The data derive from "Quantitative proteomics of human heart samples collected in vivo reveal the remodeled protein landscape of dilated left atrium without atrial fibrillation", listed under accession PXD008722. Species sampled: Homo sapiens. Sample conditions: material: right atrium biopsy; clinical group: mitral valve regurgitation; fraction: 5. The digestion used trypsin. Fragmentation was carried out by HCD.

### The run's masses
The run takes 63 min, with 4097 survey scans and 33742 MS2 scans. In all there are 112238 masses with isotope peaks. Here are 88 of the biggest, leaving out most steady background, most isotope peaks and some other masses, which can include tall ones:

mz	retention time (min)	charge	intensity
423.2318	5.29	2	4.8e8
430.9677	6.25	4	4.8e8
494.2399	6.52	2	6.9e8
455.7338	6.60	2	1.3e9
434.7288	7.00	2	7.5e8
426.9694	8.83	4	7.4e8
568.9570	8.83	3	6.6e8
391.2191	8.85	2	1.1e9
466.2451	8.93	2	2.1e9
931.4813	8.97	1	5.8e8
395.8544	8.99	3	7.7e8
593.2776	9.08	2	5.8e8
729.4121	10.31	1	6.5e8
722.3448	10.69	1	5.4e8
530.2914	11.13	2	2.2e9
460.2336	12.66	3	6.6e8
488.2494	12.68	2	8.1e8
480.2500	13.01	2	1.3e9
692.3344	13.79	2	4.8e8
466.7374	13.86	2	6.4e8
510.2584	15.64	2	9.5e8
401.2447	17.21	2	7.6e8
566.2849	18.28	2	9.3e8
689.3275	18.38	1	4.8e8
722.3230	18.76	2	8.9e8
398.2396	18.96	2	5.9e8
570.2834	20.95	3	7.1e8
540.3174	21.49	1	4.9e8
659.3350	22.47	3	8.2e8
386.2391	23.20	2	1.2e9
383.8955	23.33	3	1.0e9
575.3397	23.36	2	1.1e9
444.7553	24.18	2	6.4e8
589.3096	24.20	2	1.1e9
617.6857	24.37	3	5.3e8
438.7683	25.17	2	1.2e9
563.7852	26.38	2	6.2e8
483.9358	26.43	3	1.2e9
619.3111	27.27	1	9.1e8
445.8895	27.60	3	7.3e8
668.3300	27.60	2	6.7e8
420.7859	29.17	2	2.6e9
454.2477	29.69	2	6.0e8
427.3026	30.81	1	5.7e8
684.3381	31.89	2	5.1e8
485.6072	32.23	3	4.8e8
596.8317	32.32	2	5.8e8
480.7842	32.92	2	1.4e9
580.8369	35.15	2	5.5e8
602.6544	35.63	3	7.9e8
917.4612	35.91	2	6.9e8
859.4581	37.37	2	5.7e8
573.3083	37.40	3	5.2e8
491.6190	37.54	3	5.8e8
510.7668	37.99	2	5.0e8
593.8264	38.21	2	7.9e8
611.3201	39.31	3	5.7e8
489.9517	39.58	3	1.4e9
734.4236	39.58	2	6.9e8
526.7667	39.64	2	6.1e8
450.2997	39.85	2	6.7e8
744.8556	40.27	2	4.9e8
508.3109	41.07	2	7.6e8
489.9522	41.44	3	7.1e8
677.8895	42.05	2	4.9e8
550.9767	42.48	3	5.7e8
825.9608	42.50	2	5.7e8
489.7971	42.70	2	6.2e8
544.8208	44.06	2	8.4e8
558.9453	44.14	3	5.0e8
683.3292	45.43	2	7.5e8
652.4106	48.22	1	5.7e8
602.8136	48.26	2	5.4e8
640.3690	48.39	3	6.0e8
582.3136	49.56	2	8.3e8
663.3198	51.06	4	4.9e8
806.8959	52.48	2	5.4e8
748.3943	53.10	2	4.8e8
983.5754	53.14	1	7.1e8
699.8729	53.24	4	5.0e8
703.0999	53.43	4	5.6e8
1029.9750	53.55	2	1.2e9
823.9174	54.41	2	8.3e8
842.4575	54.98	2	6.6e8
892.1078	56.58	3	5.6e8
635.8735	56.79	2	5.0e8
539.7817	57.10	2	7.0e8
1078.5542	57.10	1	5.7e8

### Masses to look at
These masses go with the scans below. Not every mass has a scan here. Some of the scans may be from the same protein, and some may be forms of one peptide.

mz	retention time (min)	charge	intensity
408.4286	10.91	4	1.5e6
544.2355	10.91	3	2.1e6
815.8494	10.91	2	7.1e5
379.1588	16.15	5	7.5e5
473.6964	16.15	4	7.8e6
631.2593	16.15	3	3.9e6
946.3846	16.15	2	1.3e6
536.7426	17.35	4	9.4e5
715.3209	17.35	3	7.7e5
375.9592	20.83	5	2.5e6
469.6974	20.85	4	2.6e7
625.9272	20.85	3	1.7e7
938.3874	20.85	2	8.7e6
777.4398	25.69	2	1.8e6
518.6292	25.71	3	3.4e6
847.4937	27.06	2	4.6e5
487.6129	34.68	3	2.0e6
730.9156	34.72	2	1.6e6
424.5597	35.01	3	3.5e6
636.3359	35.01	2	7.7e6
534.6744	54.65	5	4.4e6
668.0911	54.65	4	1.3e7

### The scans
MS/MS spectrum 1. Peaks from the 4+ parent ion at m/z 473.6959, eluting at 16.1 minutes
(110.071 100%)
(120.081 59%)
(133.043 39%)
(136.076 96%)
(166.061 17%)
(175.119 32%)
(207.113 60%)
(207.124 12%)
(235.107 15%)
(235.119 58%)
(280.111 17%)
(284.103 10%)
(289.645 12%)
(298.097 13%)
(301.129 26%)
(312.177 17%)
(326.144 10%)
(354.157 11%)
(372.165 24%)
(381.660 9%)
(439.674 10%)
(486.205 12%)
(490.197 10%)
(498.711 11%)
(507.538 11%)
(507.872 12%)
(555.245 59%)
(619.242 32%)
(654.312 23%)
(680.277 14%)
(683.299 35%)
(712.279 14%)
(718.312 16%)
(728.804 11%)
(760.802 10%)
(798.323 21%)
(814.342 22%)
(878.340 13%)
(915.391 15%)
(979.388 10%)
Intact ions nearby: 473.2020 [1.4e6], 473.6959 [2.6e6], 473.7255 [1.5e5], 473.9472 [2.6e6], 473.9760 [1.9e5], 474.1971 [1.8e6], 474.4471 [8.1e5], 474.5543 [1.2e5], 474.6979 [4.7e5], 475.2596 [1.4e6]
Peptide call: AYHPHC[Carbamidomethyl]FTC[Carbamidomethyl]VM[Oxidation]C[Carbamidomethyl]HR [0.99]
Protein: Lipoma-preferred partner (LPP, Q93052)
Ion assignments: 175.12 is y1; 312.18 is y2; 619.24 is y4; 718.31 is y5; 878.34 is y6; 439.67 is y6(2+); 979.39 is y7; 490.20 is y7(2+); 712.28 is y10(2+); 760.80 is y11(2+); 507.54 is y11(3+); 235.11 is b2; 372.17 is b3; 555.25 is y4-CH4SO; 654.31 is y5-CH4SO; 814.34 is y6-CH4SO; 915.39 is y7-CH4SO; 680.28 is y10-CH4SO(2+); 728.80 is y11-CH4SO(2+); 354.16 is b3-H2O; 498.71 is b8-H2O(2+); 207.11 is a2; 207.12 is internal-HP-CO; 235.12 is internal-HP; 298.10 is internal-HC[Carbamidomethyl]; 301.13 is internal-YH; 110.07 is imm H; 120.08 is imm F; 133.04 is imm C(cam); 136.08 is imm Y; 507.87 is y11(3+) 13C

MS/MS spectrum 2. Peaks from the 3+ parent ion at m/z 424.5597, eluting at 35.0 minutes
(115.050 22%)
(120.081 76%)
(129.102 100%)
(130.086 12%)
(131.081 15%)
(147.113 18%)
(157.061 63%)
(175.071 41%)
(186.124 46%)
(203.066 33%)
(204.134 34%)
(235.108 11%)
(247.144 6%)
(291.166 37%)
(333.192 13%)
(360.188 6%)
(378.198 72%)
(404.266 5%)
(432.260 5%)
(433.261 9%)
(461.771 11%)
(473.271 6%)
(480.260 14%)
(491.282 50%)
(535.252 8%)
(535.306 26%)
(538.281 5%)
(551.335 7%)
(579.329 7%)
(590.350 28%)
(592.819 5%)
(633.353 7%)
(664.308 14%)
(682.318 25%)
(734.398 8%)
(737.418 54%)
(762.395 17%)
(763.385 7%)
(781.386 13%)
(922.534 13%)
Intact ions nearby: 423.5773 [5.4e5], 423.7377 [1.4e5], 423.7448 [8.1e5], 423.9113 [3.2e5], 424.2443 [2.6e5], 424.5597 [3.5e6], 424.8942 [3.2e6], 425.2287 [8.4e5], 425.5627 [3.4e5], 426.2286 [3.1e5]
Peptide call: SDFGKFVLSSGK [0.99]
Protein: Calreticulin (CALR, P27797)
Ion assignments: 147.11 is y1; 204.13 is y2; 291.17 is y3; 378.20 is y4; 491.28 is y5; 590.35 is y6; 737.42 is y7; 433.26 is y8(2+); 922.53 is y9; 461.77 is y9(2+); 535.31 is y10(2+); 592.82 is y11(2+); 203.07 is b2; 535.25 is b5; 682.32 is b6; 781.39 is b7; 129.10 is y1-H2O; 130.09 is y1-NH3; 186.12 is y2-H2O; 360.19 is y4-H2O; 473.27 is y5-H2O; 664.31 is b6-H2O; 175.07 is a2; 247.14 is internal-FV; 333.19 is internal-FGK; 432.26 is internal-GKFV; 480.26 is internal-FGKF; 120.08 is imm F

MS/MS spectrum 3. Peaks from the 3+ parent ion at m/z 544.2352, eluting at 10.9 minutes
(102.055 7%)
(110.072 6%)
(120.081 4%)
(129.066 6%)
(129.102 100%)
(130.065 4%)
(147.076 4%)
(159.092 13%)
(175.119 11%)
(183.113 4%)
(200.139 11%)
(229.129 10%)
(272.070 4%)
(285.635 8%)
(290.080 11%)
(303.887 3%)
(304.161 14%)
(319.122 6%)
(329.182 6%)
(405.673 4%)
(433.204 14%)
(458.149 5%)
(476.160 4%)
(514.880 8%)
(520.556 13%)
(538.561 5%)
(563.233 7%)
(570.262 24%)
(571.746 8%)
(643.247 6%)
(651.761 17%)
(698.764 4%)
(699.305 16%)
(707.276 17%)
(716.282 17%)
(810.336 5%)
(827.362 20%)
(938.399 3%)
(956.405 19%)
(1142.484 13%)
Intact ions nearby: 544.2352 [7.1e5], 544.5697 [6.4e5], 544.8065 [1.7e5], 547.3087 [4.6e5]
Peptide call: AKEC[Carbamidomethyl]WEQEHEER [0.99]
Protein: Troponin I, slow skeletal muscle (TNNI1, P19237)
Ion assignments: 175.12 is y1; 304.16 is y2; 433.20 is y3; 570.26 is y4; 285.64 is y4(2+); 699.31 is y5; 827.36 is y6; 956.41 is y7; 1142.48 is y8; 571.75 is y8(2+); 651.76 is y9(2+); 716.28 is y10(2+); 520.56 is y11(3+); 200.14 is b2; 329.18 is b3; 810.34 is y6-NH3; 405.67 is y6-NH3(2+); 938.40 is y7-H2O; 563.23 is y8-NH3(2+); 643.25 is y9-NH3(2+); 707.28 is y10-H2O(2+); 183.11 is b2-NH3; 538.56 is p-NH3(3+); 272.07 is internal-EC[Carbamidomethyl]-H2O; 290.08 is internal-EC[Carbamidomethyl]; 458.15 is internal-EC[Carbamidomethyl]W-H2O; 476.16 is internal-EC[Carbamidomethyl]W; 102.06 is imm E; 110.07 is imm H; 159.09 is imm W

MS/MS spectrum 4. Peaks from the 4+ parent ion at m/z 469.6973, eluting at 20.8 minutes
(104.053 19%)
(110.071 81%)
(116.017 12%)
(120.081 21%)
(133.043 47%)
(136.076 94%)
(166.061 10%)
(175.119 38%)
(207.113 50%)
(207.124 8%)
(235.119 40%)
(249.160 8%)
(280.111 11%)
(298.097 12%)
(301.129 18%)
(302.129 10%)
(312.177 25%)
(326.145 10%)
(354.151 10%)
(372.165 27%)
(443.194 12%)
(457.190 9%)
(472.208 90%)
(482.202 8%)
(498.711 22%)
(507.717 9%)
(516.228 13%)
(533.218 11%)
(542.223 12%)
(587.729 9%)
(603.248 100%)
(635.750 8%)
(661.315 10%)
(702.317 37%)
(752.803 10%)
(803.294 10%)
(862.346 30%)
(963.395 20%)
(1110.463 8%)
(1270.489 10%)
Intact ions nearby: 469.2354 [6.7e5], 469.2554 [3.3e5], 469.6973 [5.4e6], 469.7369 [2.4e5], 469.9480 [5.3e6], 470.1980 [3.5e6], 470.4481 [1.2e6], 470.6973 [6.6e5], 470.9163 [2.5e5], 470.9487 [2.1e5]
Against scan 1, this peptide measures about 15.99 Da lighter. Shared peaks include scan 1's b3, y1 and y2. Shifted by that mass, divided by the ion's charge: scan 1's y4 to 603.25, y5 to 702.32, y6 to 862.35, y7 to 963.40, y7(2+) to 482.20.
Peptide call: AYHPHC[Carbamidomethyl]FTC[Carbamidomethyl]VMC[Carbamidomethyl]HR [0.99]
Protein: Lipoma-preferred partner (LPP, Q93052)
Ion assignments: 175.12 is y1; 312.18 is y2; 472.21 is y3; 603.25 is y4; 302.13 is y4(2+); 702.32 is y5; 862.35 is y6; 963.40 is y7; 482.20 is y7(2+); 1110.46 is y8; 1270.49 is y9; 635.75 is y9(2+); 752.80 is y11(2+); 372.17 is b3; 457.19 is b7(2+); 507.72 is b8(2+); 587.73 is b9(2+); 354.15 is b3-H2O; 498.71 is b8-H2O(2+); 207.11 is a2; 207.12 is internal-HP-CO; 235.12 is internal-HP; 298.10 is internal-HC[Carbamidomethyl]; 301.13 is internal-YH; 803.29 is internal-PHC[Carbamidomethyl]FTC[Carbamidomethyl]; 104.05 is imm M; 110.07 is imm H; 120.08 is imm F; 133.04 is imm C(cam); 136.08 is imm Y

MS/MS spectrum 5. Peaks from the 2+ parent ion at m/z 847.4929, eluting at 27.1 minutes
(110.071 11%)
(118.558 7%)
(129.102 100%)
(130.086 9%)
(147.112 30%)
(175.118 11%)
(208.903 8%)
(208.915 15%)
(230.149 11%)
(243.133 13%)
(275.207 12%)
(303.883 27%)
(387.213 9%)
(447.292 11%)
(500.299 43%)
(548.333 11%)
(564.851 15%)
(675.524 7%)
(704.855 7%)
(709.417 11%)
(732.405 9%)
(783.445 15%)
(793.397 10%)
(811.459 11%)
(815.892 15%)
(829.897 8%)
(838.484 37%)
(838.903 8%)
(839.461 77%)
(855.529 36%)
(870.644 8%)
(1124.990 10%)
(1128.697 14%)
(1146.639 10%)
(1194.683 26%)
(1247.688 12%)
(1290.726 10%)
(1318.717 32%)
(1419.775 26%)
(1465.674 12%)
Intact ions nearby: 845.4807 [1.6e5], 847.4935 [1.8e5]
Peptide call: RMVIPNQPPLTATKK [0.99]
Protein: Lipoma-preferred partner (LPP, Q93052)
Ion assignments: 147.11 is y1; 275.21 is y2; 447.29 is y4; 548.33 is y5; 855.53 is y8; 1194.68 is y11; 387.21 is b3; 500.30 is b4; 839.46 is b7; 1146.64 is b10; 1247.69 is b11; 1318.72 is b12; 1419.78 is b13; 129.10 is y1-H2O; 130.09 is y1-NH3; 1290.73 is y12-NH3; 811.46 is a7; 838.48 is p-H2O(2+); 230.15 is internal-TK

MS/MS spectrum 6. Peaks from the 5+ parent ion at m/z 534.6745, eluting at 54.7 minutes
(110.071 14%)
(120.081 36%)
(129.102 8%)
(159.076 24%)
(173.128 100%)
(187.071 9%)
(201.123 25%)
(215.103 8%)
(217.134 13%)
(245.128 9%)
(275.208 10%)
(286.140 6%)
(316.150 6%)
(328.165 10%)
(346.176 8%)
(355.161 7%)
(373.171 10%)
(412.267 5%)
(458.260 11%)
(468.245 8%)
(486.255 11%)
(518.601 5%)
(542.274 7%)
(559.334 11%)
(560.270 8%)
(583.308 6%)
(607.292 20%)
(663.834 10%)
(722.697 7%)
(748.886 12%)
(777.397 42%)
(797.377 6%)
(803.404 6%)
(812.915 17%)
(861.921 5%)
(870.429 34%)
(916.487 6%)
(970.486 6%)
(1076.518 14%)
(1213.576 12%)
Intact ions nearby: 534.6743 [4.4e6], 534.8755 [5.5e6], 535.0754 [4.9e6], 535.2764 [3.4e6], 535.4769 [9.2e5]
Peptide call: SLDGIPFTVDAGGLIHC[Carbamidomethyl]IEDFHKK [0.99]
Protein: Lipoma-preferred partner (LPP, Q93052)
Ion assignments: 275.21 is y2; 412.27 is y3; 559.33 is y4; 803.40 is y6; 916.49 is y7; 1076.52 is y8; 1213.58 is y9; 607.29 is y9(2+); 663.83 is y10(2+); 748.89 is y12(2+); 777.40 is y13(2+); 518.60 is y13(3+); 812.92 is y14(2+); 542.27 is y14(3+); 870.43 is y15(2+); 970.49 is y17(2+); 201.12 is b2; 316.15 is b3; 373.17 is b4; 486.26 is b5; 583.31 is b6; 129.10 is y1-H2O; 861.92 is y15-NH3(2+); 355.16 is b4-H2O; 468.25 is b5-H2O; 173.13 is a2; 458.26 is a5; 159.08 is internal-DA-CO; 187.07 is internal-DA; 215.10 is internal-VD; 217.13 is internal-PF-CO; 245.13 is internal-PF; 286.14 is internal-LDG; 328.17 is internal-PFT-H2O; 346.18 is internal-PFT; 560.27 is internal-PFTVD; 110.07 is imm H; 120.08 is imm F

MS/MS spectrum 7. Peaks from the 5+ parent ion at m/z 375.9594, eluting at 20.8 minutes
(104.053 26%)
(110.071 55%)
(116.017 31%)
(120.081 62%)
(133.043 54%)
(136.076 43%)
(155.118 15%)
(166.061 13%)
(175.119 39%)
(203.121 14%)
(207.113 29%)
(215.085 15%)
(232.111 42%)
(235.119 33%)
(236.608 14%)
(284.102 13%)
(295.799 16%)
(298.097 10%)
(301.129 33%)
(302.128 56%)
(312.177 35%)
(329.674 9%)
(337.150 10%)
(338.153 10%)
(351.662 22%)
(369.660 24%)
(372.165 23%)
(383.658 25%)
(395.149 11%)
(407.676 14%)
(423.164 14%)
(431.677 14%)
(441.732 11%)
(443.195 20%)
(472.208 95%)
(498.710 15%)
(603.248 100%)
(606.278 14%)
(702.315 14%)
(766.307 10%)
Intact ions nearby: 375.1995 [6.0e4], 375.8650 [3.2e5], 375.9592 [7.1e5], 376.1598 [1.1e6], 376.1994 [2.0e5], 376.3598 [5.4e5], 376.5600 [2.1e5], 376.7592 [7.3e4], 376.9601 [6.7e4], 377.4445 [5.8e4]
The same neutral mass as scan 4, in a different charge state and at about the same time. Recurring here: scan 4's b3, y1, y2, y3, y4, y4(2+) and y5.
Peptide call: AYHPHC[Carbamidomethyl]FTC[Carbamidomethyl]VMC[Carbamidomethyl]HR [0.99]
Protein: Lipoma-preferred partner (LPP, Q93052)
Ion assignments: 175.12 is y1; 312.18 is y2; 472.21 is y3; 236.61 is y3(2+); 603.25 is y4; 302.13 is y4(2+); 702.32 is y5; 351.66 is y5(2+); 431.68 is y6(2+); 372.17 is b3; 606.28 is b5; 766.31 is b6; 383.66 is b6(2+); 423.16 is y6-NH3(2+); 498.71 is b8-H2O(2+); 207.11 is a2; 235.12 is internal-HP; 298.10 is internal-HC[Carbamidomethyl]; 301.13 is internal-YH; 395.15 is internal-PHC[Carbamidomethyl]; 104.05 is imm M; 110.07 is imm H; 120.08 is imm F; 133.04 is imm C(cam); 136.08 is imm Y

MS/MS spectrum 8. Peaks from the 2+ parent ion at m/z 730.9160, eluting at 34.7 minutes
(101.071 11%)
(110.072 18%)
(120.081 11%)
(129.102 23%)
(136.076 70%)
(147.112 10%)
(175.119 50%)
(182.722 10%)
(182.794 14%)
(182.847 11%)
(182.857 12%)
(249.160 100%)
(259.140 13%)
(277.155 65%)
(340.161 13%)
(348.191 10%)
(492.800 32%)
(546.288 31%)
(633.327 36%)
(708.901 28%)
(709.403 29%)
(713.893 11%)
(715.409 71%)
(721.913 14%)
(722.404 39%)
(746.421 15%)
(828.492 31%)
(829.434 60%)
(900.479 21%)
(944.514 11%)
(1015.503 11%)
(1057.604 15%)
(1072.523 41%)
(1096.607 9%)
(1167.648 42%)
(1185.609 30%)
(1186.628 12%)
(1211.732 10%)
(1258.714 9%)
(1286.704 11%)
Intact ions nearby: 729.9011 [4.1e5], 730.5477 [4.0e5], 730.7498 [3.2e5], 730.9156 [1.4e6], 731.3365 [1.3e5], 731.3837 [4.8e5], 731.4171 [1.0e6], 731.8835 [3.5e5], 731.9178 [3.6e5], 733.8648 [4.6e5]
Peptide call: YLAERIPTLQTR [0.99]
Protein: Troponin I, slow skeletal muscle (TNNI1, P19237)
Ion assignments: 175.12 is y1; 715.41 is y6; 828.49 is y7; 492.80 is y8(2+); 277.16 is b2; 348.19 is b3; 746.42 is b6; 944.51 is b8; 1057.60 is b9; 1286.70 is b11; 1096.61 is y9-NH3; 259.14 is b2-H2O; 1167.65 is b10-H2O; 249.16 is a2; 1258.71 is a11; 721.91 is p-H2O(2+); 722.40 is p-NH3(2+); 101.07 is imm Q; 136.08 is imm Y

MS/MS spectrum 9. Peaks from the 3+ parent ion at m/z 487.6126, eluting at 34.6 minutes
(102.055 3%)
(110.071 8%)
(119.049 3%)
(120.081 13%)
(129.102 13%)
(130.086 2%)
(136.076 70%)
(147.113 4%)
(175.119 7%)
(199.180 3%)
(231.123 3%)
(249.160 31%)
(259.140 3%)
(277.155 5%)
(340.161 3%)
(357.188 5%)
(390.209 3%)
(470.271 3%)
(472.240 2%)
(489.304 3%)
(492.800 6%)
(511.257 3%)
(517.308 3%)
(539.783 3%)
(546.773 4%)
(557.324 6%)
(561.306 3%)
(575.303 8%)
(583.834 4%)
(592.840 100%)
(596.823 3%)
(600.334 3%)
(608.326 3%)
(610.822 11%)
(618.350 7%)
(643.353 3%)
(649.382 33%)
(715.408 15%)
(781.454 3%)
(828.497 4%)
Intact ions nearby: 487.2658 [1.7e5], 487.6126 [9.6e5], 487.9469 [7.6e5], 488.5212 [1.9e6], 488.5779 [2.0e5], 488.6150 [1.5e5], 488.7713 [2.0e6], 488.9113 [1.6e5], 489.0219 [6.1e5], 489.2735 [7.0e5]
Same neutral mass as scan 8, at another charge and at about the same time. The peaks in common include scan 8's b2, y1, y6, y7 and y8(2+).
Peptide call: YLAERIPTLQTR [0.99]
Protein: Troponin I, slow skeletal muscle (TNNI1, P19237)
Ion assignments: 175.12 is y1; 517.31 is y4; 618.35 is y5; 715.41 is y6; 828.50 is y7; 492.80 is y8(2+); 557.32 is y9(2+); 592.84 is y10(2+); 649.38 is y11(2+); 277.16 is b2; 583.83 is y10-H2O(2+); 249.16 is a2; 357.19 is internal-AER; 470.27 is internal-LAER; 102.06 is imm E; 136.08 is imm Y

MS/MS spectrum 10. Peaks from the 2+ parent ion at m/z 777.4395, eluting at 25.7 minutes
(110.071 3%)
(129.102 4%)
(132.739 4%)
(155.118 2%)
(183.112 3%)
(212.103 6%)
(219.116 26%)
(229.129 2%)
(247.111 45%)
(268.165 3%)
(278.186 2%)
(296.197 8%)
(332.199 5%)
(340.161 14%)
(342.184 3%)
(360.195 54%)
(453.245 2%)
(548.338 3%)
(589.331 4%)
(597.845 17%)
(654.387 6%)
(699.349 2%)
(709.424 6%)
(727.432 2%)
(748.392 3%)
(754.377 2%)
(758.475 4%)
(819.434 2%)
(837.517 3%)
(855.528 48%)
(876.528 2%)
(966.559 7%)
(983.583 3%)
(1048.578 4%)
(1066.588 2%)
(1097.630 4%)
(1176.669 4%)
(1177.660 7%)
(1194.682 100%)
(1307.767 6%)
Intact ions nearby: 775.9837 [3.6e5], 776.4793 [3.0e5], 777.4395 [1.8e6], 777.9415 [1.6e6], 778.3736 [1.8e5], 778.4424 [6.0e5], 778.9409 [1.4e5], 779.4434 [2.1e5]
Relative to scan 5, this peptide measures about 140.11 Da lighter. Recurring here: scan 5's y5, y8 and y11. Moved by the same mass: scan 5's b3 to 247.11 (b2 here), b4 to 360.20 (b3 here), b7 to 699.35 (b6 here).
Peptide call: M[Oxidation]VIPNQPPLTATKK [0.99]
Protein: Lipoma-preferred partner (LPP, Q93052)
Ion assignments: 548.34 is y5; 758.48 is y7; 855.53 is y8; 983.58 is y9; 1097.63 is y10; 1194.68 is y11; 597.85 is y11(2+); 1307.77 is y12; 654.39 is y12(2+); 247.11 is b2; 360.20 is b3; 699.35 is b6; 129.10 is y1-H2O; 837.52 is y8-H2O; 966.56 is y9-NH3; 1176.67 is y11-H2O; 1177.66 is y11-NH3; 589.33 is y11-NH3(2+); 183.11 is b2-CH4SO; 296.20 is b3-CH4SO; 342.18 is b3-H2O; 219.12 is a2; 332.20 is a3; 212.10 is internal-PN; 340.16 is internal-PNQ; 453.25 is internal-IPNQ

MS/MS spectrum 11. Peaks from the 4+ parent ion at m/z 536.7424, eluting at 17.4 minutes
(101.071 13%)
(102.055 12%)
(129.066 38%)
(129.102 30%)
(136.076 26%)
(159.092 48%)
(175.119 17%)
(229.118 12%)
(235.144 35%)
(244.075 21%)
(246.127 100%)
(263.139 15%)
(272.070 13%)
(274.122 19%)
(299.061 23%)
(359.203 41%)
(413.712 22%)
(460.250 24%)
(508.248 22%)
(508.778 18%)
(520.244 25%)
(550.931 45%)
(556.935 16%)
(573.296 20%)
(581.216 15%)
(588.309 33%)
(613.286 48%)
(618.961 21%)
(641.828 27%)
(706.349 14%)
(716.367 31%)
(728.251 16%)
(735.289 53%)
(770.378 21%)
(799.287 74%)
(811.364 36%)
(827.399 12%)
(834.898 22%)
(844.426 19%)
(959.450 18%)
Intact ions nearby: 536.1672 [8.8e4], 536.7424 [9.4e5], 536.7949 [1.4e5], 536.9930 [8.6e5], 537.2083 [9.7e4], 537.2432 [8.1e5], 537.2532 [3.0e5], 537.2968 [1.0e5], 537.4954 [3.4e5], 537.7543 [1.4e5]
Peptide call: EC[Carbamidomethyl]WEQEHEEREAEKVR [0.99]
Protein: Troponin I, slow skeletal muscle (TNNI1, P19237)
Ion assignments: 175.12 is y1; 508.78 is y8(2+); 573.30 is y9(2+); 641.83 is y10(2+); 706.35 is y11(2+); 770.38 is y12(2+); 834.90 is y13(2+); 556.94 is y13(3+); 618.96 is y14(3+); 272.07 is b2-H2O; 102.06 is a1; 101.07 is imm Q; 159.09 is imm W

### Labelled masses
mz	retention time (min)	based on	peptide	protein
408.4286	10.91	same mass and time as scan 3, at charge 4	AKEC[Carbamidomethyl]WEQEHEER	TNNI1
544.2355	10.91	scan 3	AKEC[Carbamidomethyl]WEQEHEER	TNNI1
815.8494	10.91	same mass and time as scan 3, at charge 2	AKEC[Carbamidomethyl]WEQEHEER	TNNI1
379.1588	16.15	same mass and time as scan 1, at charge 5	AYHPHC[Carbamidomethyl]FTC[Carbamidomethyl]VM[Oxidation]C[Carbamidomethyl]HR	LPP
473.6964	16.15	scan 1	AYHPHC[Carbamidomethyl]FTC[Carbamidomethyl]VM[Oxidation]C[Carbamidomethyl]HR	LPP
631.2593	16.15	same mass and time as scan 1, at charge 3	AYHPHC[Carbamidomethyl]FTC[Carbamidomethyl]VM[Oxidation]C[Carbamidomethyl]HR	LPP
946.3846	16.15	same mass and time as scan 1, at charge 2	AYHPHC[Carbamidomethyl]FTC[Carbamidomethyl]VM[Oxidation]C[Carbamidomethyl]HR	LPP
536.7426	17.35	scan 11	EC[Carbamidomethyl]WEQEHEEREAEKVR	TNNI1
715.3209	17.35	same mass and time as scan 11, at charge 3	EC[Carbamidomethyl]WEQEHEEREAEKVR	TNNI1
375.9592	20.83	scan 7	AYHPHC[Carbamidomethyl]FTC[Carbamidomethyl]VMC[Carbamidomethyl]HR	LPP
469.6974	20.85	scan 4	AYHPHC[Carbamidomethyl]FTC[Carbamidomethyl]VMC[Carbamidomethyl]HR	LPP
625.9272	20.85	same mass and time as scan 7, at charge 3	AYHPHC[Carbamidomethyl]FTC[Carbamidomethyl]VMC[Carbamidomethyl]HR	LPP
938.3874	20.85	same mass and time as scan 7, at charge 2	AYHPHC[Carbamidomethyl]FTC[Carbamidomethyl]VMC[Carbamidomethyl]HR	LPP
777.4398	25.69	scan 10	M[Oxidation]VIPNQPPLTATKK	LPP
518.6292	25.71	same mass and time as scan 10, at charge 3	M[Oxidation]VIPNQPPLTATKK	LPP
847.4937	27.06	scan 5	RMVIPNQPPLTATKK	LPP
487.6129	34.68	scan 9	YLAERIPTLQTR	TNNI1
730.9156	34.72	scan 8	YLAERIPTLQTR	TNNI1
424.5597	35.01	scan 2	SDFGKFVLSSGK	CALR
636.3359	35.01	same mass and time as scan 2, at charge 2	SDFGKFVLSSGK	CALR
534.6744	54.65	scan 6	SLDGIPFTVDAGGLIHC[Carbamidomethyl]IEDFHKK	LPP
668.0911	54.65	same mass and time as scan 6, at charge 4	SLDGIPFTVDAGGLIHC[Carbamidomethyl]IEDFHKK	LPP

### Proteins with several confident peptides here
- Scans 1, 4, 5, 6, 7 and 10: 4 peptides of Lipoma-preferred partner (LPP, Q93052). These scans cover residues 163-177 and 494-531 of its 612 residues.
- Scans 3, 8, 9 and 11: 3 peptides of Troponin I, slow skeletal muscle (TNNI1, P19237). These scans cover residues 26-55 of its 187 residues.